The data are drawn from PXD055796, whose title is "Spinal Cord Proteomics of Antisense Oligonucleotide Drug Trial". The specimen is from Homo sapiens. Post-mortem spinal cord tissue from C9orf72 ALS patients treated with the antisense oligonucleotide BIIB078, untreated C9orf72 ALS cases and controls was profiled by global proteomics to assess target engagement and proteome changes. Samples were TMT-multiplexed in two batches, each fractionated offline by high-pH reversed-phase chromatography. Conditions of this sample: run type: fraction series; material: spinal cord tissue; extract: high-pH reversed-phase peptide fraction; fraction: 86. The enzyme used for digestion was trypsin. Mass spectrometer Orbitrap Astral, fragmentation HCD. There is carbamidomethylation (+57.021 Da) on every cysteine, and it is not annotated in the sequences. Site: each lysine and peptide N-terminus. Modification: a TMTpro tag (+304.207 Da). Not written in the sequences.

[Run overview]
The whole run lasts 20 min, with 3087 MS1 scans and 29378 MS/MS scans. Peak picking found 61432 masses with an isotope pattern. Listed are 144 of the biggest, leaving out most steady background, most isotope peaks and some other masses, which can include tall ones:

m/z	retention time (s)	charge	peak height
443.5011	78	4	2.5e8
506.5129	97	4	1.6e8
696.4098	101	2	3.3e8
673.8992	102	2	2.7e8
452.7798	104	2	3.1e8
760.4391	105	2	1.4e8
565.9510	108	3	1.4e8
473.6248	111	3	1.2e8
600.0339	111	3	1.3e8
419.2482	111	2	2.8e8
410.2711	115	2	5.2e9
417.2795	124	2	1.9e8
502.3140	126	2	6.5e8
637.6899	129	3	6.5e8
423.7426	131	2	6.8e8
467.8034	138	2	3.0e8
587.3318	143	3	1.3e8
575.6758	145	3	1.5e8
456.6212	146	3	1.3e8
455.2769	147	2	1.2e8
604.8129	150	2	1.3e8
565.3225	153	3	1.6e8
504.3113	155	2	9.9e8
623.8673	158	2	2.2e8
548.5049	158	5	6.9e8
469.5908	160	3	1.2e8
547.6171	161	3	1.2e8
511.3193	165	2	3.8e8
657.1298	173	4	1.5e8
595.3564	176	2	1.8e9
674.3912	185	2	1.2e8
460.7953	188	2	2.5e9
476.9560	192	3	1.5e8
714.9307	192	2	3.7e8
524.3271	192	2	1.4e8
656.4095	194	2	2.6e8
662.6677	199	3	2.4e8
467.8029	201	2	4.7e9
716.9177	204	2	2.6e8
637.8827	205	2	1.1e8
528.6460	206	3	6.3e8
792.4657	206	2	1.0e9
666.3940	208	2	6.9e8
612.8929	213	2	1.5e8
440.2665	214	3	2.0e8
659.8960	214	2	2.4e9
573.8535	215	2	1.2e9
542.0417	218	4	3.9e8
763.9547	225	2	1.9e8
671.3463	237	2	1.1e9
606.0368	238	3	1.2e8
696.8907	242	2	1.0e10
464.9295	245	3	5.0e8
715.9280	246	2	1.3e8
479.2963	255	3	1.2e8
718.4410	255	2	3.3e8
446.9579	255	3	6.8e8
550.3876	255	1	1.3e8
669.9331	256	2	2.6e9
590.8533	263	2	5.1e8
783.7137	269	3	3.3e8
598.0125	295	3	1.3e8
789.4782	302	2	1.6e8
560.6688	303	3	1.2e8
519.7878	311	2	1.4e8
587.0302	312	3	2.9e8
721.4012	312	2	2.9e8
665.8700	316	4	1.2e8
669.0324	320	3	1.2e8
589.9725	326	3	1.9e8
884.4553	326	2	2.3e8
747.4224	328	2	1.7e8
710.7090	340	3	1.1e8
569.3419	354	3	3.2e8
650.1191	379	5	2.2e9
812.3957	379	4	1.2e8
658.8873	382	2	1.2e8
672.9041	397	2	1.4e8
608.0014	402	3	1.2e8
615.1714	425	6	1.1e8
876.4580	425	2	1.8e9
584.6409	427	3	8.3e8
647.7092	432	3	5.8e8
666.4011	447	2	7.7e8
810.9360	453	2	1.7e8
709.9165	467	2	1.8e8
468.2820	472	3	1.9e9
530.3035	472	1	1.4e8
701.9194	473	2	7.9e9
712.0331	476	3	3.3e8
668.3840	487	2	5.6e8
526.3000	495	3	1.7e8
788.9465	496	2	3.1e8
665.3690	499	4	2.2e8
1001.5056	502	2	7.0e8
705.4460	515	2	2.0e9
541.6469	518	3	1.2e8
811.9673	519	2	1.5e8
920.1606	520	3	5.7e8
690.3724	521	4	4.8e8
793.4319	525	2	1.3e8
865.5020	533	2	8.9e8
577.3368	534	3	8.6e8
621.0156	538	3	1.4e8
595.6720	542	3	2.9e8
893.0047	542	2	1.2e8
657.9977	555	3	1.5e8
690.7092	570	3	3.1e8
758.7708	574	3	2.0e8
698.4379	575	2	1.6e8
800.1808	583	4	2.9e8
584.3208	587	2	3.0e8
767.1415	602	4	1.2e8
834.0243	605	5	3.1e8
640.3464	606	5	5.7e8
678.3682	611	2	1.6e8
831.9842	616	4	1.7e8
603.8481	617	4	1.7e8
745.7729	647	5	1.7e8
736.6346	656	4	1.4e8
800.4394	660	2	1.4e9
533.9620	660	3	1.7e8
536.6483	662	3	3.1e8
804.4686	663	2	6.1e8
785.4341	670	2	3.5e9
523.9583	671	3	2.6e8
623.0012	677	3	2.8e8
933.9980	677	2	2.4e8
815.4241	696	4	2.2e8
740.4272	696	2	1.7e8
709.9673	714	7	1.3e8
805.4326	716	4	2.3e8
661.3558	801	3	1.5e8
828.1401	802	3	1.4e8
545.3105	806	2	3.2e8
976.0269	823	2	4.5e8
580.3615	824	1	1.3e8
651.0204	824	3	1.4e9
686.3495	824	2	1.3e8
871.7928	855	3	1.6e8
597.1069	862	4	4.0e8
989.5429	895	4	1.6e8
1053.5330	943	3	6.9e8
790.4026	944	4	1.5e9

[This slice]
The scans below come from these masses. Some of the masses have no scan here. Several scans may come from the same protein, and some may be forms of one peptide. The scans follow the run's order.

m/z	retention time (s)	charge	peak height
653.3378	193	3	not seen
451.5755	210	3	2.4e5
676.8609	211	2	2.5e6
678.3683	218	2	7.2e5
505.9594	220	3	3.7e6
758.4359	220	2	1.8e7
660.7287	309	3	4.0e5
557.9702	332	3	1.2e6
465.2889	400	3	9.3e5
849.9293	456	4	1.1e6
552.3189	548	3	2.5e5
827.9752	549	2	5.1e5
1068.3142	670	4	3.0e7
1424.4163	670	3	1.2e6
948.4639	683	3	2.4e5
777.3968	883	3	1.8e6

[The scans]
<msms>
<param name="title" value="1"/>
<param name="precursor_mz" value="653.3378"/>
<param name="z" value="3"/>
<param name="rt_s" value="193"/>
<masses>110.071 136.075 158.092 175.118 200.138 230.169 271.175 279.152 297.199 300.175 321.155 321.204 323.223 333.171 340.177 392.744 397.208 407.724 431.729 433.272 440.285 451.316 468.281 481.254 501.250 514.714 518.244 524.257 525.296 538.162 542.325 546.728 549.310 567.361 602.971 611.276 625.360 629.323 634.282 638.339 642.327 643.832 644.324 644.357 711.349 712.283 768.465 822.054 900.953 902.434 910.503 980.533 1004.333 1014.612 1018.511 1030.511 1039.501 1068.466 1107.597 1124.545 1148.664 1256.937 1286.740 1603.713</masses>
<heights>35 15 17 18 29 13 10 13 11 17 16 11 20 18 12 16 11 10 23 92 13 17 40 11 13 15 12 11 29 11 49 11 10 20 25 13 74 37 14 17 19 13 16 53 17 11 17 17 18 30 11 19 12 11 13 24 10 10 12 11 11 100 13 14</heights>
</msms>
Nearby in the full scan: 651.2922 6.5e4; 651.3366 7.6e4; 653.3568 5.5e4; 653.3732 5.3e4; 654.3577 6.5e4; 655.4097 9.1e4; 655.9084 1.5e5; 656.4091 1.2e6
Fragment assignments: 110.071 imm. H, 158.092 y1-NH3+, 175.118 y1+, 433.272 b1+, 481.254 internal PFHV, 629.323 y10++, 638.339 y5-NH3+, 644.357 b3+, 902.434 y7+, 910.503 b6-H2O+
ID: QPNGNLQCSPFHVR (prob. 90%)
Source protein: Phosphatidate phosphatase LPIN1 (LPIN1, Q14693)

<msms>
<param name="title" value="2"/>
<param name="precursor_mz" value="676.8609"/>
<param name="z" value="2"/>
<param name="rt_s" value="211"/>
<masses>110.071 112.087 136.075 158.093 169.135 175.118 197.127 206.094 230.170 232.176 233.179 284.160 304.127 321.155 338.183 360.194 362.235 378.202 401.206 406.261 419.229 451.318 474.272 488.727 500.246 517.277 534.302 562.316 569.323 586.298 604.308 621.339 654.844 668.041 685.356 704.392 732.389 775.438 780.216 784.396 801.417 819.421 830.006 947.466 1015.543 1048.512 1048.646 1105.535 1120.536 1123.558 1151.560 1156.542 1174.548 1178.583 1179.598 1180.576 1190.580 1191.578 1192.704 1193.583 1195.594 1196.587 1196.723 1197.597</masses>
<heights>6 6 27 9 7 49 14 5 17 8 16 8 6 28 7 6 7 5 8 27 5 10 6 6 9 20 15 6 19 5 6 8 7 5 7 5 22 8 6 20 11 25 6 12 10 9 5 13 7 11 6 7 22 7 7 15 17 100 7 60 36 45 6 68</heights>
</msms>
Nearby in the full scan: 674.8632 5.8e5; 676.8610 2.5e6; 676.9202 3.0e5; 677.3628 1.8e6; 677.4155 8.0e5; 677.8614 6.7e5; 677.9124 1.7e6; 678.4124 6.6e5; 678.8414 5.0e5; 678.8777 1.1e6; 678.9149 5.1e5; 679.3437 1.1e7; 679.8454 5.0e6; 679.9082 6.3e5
Fragment assignments: 112.087 imm. R-NH3, 136.075 imm. Y, 158.093 y1-NH3+, 175.118 y1+, 284.160 internal SPV, 321.155 y2-NH3+, 338.183 y2+, 360.194 internal PVY, 406.261 b1+, 517.277 y4-NH3+, 534.302 y4+, 569.323 b2+, 604.308 y5-NH3+, 621.339 y5+, 704.392 a3+, 732.389 b3+, 784.396 y6+, 801.417 b4-H2O+, 819.421 b4+, 947.466 y7+, 1015.543 b6+
ID: TYYSPVYR (prob. 99%)
Source protein: Plakophilin-4 (PKP4, Q99569)

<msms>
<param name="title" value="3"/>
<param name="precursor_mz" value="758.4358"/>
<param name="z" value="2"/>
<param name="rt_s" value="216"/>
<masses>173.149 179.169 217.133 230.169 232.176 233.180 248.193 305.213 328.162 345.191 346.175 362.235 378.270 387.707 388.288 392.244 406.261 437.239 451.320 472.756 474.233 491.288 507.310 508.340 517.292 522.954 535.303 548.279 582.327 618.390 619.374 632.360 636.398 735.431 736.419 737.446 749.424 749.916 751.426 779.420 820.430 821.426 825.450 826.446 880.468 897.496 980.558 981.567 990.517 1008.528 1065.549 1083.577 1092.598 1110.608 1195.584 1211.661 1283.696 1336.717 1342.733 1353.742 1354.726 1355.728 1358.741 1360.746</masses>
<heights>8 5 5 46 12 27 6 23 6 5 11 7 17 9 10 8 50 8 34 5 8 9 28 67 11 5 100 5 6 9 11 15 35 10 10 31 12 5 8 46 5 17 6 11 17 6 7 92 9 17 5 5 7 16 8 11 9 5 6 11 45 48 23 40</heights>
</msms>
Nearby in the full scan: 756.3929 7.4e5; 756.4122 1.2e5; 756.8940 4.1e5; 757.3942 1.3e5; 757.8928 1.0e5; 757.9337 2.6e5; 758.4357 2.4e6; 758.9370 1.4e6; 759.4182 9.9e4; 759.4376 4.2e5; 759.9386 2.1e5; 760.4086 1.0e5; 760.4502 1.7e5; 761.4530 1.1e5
Fragment assignments: 305.213 intact tag, 328.162 internal PFT-H2O, 346.175 internal PFT, 378.270 a1+, 406.261 b1+, 451.320 y1+, 474.233 internal PFTQ, 491.288 y6++, 507.310 a2+, 508.340 y2+, 517.292 b2-H2O+, 535.303 b2+, 618.390 y3-H2O+, 619.374 y3-NH3+, 632.360 b3+, 636.398 y3+, 737.446 y4+, 749.424 precursor-H2O++, 749.916 precursor-NH3++, 751.426 a4+, 779.420 b4+, 880.468 b5+, 981.567 y6+, 990.517 b6-H2O+, 1008.528 b6+, 1065.549 b7+, 1092.598 y7-H2O+, 1110.608 y7+
ID: TEPFTQGK (prob. 99%)
Source protein: A-kinase anchor protein 12 (AKAP12, Q02952)

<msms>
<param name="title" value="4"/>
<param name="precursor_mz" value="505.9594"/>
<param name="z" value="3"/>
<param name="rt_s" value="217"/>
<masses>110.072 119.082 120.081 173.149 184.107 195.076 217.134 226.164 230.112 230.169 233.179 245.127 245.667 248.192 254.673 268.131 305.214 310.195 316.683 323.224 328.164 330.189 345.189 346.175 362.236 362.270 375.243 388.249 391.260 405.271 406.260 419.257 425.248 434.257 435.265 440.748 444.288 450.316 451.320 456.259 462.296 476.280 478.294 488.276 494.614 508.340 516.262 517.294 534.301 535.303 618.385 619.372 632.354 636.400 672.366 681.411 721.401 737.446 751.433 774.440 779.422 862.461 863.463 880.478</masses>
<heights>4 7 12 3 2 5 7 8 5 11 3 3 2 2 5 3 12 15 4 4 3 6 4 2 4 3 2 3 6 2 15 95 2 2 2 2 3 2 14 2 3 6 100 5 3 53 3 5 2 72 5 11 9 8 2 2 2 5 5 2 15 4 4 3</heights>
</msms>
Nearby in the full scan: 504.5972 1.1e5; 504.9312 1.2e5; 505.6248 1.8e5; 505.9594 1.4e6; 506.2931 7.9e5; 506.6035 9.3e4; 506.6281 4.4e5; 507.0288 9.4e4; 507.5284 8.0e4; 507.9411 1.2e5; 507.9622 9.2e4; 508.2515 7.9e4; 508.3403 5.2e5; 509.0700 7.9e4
Same neutral mass as scan 3, at another charge and at about the same time. Recurring here: that scan's b2+, b3+, b4+, b5+, y1+, y2+, y3+ and y4+.
Fragment assignments: 120.081 imm. F, 217.134 internal PF-CO, 226.164 y1++, 230.112 internal TQ, 245.127 internal PF, 254.673 y2++, 305.214 intact tag, 328.164 internal PFT-H2O, 346.175 internal PFT, 406.260 b1+, 451.320 y1+, 508.340 y2+, 517.294 b2-H2O+, 535.303 b2+, 618.385 y3-H2O+, 619.372 y3-NH3+, 632.354 b3+, 636.400 y3+, 737.446 y4+, 751.433 a4+, 779.422 b4+, 862.461 b5-H2O+, 880.478 b5+
ID: TEPFTQGK (prob. 99%)
Source protein: A-kinase anchor protein 12 (AKAP12, Q02952)

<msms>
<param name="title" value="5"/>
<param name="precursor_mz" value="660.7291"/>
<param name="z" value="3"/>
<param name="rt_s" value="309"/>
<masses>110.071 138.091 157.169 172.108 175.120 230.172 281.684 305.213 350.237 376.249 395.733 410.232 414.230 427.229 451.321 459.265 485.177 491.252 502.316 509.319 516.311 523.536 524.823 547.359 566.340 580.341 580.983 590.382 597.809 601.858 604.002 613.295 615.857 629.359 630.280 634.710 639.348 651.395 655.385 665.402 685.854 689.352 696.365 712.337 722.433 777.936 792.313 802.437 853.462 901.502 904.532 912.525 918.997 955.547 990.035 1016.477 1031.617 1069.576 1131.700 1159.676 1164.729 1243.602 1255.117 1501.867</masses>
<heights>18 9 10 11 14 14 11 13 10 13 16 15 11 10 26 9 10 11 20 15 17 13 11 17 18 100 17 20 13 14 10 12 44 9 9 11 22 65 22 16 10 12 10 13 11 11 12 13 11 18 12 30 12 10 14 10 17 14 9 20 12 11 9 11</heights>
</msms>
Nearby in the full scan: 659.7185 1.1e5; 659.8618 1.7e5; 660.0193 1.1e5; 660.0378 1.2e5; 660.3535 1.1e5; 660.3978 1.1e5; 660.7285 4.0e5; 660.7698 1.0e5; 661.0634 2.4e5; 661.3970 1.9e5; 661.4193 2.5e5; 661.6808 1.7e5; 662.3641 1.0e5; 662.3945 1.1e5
Fragment assignments: 281.684 b2++, 305.213 intact tag, 410.232 b4++, 451.321 y1+, 516.311 b6++, 580.341 b7++, 615.857 b8++, 651.395 y3+, 665.402 b9++, 802.437 b4-NH3+, 901.502 b5-NH3+, 1031.617 b6+, 1159.676 b7+, 1501.867 y11-H2O+
ID: RTQEVLQAVAEK (prob. 99%)
Source protein: A-kinase anchor protein 12 (AKAP12, Q02952)

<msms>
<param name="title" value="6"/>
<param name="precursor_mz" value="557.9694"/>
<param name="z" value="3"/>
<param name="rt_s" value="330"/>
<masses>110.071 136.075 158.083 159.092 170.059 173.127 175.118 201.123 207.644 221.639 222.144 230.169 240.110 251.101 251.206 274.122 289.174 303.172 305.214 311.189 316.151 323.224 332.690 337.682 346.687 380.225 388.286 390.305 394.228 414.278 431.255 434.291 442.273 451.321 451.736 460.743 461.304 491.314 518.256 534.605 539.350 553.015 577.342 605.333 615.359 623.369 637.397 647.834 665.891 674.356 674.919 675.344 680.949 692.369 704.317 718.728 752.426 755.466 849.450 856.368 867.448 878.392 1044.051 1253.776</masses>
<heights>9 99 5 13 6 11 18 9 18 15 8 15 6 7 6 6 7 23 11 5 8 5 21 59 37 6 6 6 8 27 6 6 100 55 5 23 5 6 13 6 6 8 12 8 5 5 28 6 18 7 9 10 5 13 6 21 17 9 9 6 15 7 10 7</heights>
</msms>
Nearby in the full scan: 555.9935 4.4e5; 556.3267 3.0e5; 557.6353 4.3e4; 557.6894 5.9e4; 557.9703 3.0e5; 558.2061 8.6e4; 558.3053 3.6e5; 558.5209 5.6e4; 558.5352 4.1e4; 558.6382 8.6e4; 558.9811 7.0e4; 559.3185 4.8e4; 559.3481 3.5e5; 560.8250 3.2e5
Fragment assignments: 110.071 imm. H, 136.075 imm. Y, 159.092 imm. W, 173.127 internal SL-CO, 201.123 internal SL, 221.639 b1++, 251.101 internal YS, 303.172 b2++, 305.214 intact tag, 316.151 internal SLD, 337.682 b3-H2O++, 346.687 b3++, 394.228 b4-H2O++, 414.278 a1+, 434.291 y1-NH3+, 442.273 b1+, 451.321 y1+, 451.736 b5-H2O++, 460.743 b5++, 518.256 b6++, 577.342 a2+, 605.333 b2+, 637.397 y2+, 674.356 b3-H2O+, 692.369 b3+, 752.426 y3+, 849.450 y4-H2O+, 867.448 y4+
ID: HYSLDDWK (prob. 99%)
Source protein: GMP reductase 1 (GMPR, P36959)

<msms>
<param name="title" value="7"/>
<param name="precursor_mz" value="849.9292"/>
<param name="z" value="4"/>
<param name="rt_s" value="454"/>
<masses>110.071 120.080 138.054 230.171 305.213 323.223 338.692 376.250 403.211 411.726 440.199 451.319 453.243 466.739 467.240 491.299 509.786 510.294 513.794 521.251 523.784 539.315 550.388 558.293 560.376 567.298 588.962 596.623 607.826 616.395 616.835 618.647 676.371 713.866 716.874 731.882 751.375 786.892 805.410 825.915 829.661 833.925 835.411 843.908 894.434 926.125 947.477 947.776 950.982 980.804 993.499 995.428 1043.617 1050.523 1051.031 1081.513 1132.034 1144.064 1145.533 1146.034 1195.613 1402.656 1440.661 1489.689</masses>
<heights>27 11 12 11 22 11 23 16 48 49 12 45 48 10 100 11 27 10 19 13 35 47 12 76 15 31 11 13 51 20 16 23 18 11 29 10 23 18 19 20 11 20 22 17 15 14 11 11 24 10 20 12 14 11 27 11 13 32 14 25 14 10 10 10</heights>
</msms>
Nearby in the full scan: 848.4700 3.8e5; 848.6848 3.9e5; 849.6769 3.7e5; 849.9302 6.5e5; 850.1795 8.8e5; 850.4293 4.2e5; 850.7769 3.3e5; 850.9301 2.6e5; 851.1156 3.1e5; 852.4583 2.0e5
Fragment assignments: no assignments
ID: no confident match

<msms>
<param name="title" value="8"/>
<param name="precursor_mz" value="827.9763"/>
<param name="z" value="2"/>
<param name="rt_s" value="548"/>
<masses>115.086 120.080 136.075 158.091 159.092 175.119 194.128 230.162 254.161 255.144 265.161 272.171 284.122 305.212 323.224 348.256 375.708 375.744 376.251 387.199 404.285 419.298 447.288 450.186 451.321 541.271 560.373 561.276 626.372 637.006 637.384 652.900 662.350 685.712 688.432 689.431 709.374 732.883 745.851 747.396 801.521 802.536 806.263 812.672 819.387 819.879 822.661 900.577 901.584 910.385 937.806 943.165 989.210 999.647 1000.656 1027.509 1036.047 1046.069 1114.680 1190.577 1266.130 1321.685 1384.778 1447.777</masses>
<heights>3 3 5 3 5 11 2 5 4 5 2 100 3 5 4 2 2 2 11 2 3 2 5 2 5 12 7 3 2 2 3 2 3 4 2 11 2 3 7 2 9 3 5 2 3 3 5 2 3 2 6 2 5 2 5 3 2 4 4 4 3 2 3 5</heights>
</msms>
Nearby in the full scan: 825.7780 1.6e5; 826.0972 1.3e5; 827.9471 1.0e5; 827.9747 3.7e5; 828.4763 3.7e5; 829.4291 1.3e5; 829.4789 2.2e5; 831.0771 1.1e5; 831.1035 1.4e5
Fragment assignments: 158.091 y1-NH3+, 175.119 y1+, 254.161 y2-H2O+, 255.144 y2-NH3+, 272.171 y2+, 305.212 intact tag, 348.256 a1+, 376.251 b1+, 387.199 y3+, 419.298 a2+, 447.288 b2+, 541.271 y5+, 560.373 b3+, 688.432 b4+, 801.521 b5+, 900.577 b6+, 901.584 b6+ isotope, 999.647 b7+, 1114.680 b8+
ID: AALQLVVDPGDPR (prob. 99%)
Source protein: Serine/threonine-protein kinase PAK 4 (PAK4, O96013)

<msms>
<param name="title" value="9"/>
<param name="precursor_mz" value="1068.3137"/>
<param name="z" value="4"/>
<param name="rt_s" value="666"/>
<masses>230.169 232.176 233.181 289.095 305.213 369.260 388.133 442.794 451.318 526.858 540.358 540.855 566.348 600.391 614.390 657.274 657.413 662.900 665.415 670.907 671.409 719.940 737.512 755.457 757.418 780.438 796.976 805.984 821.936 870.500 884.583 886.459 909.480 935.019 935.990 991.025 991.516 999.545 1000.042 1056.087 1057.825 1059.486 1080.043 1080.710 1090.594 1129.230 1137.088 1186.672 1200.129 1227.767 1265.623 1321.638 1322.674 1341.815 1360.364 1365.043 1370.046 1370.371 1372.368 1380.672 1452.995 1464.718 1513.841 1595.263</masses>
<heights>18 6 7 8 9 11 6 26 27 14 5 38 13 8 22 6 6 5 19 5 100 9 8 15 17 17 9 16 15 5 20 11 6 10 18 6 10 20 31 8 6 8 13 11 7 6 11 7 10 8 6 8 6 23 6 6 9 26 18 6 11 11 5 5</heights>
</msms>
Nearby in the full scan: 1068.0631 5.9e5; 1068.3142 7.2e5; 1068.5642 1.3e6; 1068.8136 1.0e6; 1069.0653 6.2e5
Fragment assignments: 289.095 internal CQ, 305.213 intact tag, 369.260 b1++, 388.133 internal EEE, 442.794 b2++, 451.318 y1+, 540.855 b4++, 566.348 y2+, 614.390 b5++, 657.274 internal PATEEE, 662.900 b6-NH3++, 665.415 y3+, 671.409 b6++, 719.940 b7++, 737.512 b1+, 755.457 b8++, 757.418 y8++, 780.438 y4+, 796.976 b9-H2O++, 805.984 b9++, 821.936 y9++, 870.500 b10++, 884.583 b2+, 886.459 y10++, 909.480 y5+, 935.019 b11++, 935.990 y11++, 991.025 b12-NH3++, 991.516 y12-NH3++, 999.545 b12++, 1000.042 y12++, 1056.087 b13++, 1080.043 y13++, 1080.710 b4+, 1129.230 y24+++, 1200.129 b15++, 1227.767 b5+, 1265.623 y16++, 1321.638 y17-NH3++, 1341.815 b6+, 1380.672 y18++, 1464.718 b20++, 1513.841 y8+, 1595.263 y22++
ID: KFPVFNPATEEELCQVEEGDKEDVDK with an M+1 precursor (prob. 99%)
Source protein: Aldehyde dehydrogenase 1A1 (ALDH1A1, P00352)

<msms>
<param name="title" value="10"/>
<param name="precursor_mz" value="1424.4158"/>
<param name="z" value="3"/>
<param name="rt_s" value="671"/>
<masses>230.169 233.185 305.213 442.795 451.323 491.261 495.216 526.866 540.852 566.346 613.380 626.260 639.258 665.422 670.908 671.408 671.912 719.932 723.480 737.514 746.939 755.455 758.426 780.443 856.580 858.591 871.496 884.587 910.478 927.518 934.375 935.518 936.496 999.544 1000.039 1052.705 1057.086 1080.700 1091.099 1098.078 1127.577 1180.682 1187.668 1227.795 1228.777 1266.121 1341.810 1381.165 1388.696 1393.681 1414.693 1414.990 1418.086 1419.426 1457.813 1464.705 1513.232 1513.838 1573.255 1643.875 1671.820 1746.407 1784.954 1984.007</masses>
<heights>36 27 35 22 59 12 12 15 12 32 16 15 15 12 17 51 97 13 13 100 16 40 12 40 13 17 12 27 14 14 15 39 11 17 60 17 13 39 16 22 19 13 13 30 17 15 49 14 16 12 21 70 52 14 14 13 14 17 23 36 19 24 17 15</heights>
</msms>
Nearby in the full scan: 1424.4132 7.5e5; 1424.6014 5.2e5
Fragment assignments: 305.213 intact tag, 442.795 b2++, 451.323 y1+, 491.261 internal FPVF, 540.852 b4++, 566.346 y2+, 665.422 y3+, 671.408 b6++, 671.912 b6++ isotope, 719.932 b7++, 737.514 b1+, 746.939 b8-NH3++, 755.455 b8++, 780.443 y4+, 856.580 a2+, 884.587 b2+, 999.544 b12++, 1000.039 y12++, 1052.705 a4+, 1080.700 b4+, 1127.577 b14-NH3++, 1227.795 b5+, 1341.810 b6+, 1418.086 precursor-NH3+++, 1464.705 b20++, 1513.232 y21-NH3++, 1513.838 y8+
ID: KFPVFNPATEEELCQVEEGDKEDVDK with an M+2 precursor (prob. 95%)
Source protein: Aldehyde dehydrogenase 1A1 (ALDH1A1, P00352)

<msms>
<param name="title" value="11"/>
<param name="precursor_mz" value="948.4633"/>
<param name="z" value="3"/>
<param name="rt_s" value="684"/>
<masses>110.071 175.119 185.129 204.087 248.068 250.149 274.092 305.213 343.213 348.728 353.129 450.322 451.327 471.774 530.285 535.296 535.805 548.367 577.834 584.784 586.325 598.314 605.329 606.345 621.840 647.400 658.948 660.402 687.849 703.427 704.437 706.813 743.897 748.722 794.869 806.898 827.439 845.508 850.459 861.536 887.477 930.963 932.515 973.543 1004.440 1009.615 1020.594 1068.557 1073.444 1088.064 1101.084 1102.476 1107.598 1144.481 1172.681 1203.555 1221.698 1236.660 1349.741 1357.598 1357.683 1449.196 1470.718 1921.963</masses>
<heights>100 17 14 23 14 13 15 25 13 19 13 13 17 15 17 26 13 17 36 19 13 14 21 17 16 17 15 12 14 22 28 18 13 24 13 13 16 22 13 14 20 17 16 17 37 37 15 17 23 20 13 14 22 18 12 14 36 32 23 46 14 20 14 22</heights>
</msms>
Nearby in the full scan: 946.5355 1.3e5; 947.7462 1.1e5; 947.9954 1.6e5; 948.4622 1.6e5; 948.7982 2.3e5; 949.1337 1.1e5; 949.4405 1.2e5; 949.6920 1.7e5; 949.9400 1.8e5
Fragment assignments: 110.071 imm. H, 175.119 y1+, 305.213 intact tag, 743.897 b10++, 845.508 b5+, 850.459 b12++, 1073.444 y9+, 1107.598 b7+, 1144.481 y10+, 1236.660 b8+, 1357.598 y12+
ID: QVAIEFDEHINVAFSCVSASCR (prob. 90%)
Source protein: Fermitin family homolog 3 (FERMT3, Q86UX7)

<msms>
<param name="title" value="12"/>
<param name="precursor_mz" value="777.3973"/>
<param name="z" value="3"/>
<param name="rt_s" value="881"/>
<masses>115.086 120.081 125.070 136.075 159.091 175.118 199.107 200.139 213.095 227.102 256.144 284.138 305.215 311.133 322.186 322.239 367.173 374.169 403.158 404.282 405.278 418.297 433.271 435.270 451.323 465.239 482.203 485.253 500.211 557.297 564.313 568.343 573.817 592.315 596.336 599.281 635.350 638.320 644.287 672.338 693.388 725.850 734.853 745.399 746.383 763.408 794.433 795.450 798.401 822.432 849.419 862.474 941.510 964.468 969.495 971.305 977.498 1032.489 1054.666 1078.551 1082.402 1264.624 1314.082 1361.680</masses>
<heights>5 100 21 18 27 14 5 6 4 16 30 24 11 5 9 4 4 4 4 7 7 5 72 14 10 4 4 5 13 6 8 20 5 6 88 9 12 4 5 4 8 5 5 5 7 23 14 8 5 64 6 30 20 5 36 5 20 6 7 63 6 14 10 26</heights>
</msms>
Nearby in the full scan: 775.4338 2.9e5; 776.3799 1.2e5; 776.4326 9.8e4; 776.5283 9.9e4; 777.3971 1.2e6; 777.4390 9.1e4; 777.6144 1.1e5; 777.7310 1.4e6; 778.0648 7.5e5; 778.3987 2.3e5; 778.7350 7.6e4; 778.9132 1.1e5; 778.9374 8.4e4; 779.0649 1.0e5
Fragment assignments: 120.081 imm. F, 136.075 imm. Y, 159.091 imm. W, 175.118 y1+, 199.107 internal PE-CO, 227.102 internal PE, 256.144 internal PW-CO, 284.138 internal PW, 305.215 intact tag, 322.186 y2+, 374.169 internal PEF, 403.158 internal WTD, 405.278 a1+, 433.271 b1+, 435.270 y3+, 500.211 internal PWTD, 564.313 y4+, 568.343 a2+, 596.336 b2+, 599.281 internal PWTDV, 635.350 y5+, 672.338 y11-H2O++, 693.388 b3+, 745.399 y6-H2O+, 746.383 y6-NH3+, 763.408 y6+, 794.433 a4+, 822.432 b4+, 862.474 y7+, 969.495 b5+, 977.498 y8+, 1078.551 y9+, 1264.624 y10+, 1361.680 y11+
ID: QYPEFPWTDVQAEIFR (prob. 99%)
Source protein: Tubulin--tyrosine ligase-like protein 12 (TTLL12, Q14166)

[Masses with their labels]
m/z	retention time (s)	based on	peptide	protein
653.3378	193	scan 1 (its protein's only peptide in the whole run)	QPNGNLQCSPFHVR	LPIN1 (rests on one peptide)
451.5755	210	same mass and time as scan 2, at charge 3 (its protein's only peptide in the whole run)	TYYSPVYR	PKP4 (rests on one peptide)
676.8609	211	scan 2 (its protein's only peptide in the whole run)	TYYSPVYR	PKP4 (rests on one peptide)
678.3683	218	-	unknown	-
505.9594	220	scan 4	TEPFTQGK	AKAP12
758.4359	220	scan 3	TEPFTQGK	AKAP12
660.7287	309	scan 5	RTQEVLQAVAEK	AKAP12
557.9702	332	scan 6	HYSLDDWK	GMPR
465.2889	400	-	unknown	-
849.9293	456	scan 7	unknown	-
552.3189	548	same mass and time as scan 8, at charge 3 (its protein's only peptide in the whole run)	AALQLVVDPGDPR	PAK4 (rests on one peptide)
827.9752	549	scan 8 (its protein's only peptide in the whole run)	AALQLVVDPGDPR	PAK4 (rests on one peptide)
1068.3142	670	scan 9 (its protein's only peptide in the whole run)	KFPVFNPATEEELCQVEEGDKEDVDK with an M+1 precursor	ALDH1A1 (rests on one peptide)
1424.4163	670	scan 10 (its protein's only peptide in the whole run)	KFPVFNPATEEELCQVEEGDKEDVDK with an M+2 precursor	ALDH1A1 (rests on one peptide)
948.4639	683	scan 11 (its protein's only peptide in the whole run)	QVAIEFDEHINVAFSCVSASCR	FERMT3 (rests on one peptide)
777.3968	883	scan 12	QYPEFPWTDVQAEIFR	TTLL12

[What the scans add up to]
- Scans 3, 4 and 5: 2 peptides of A-kinase anchor protein 12 (AKAP12, Q02952). These scans cover residues 1038-1049 and 1103-1110 of its 1782 residues.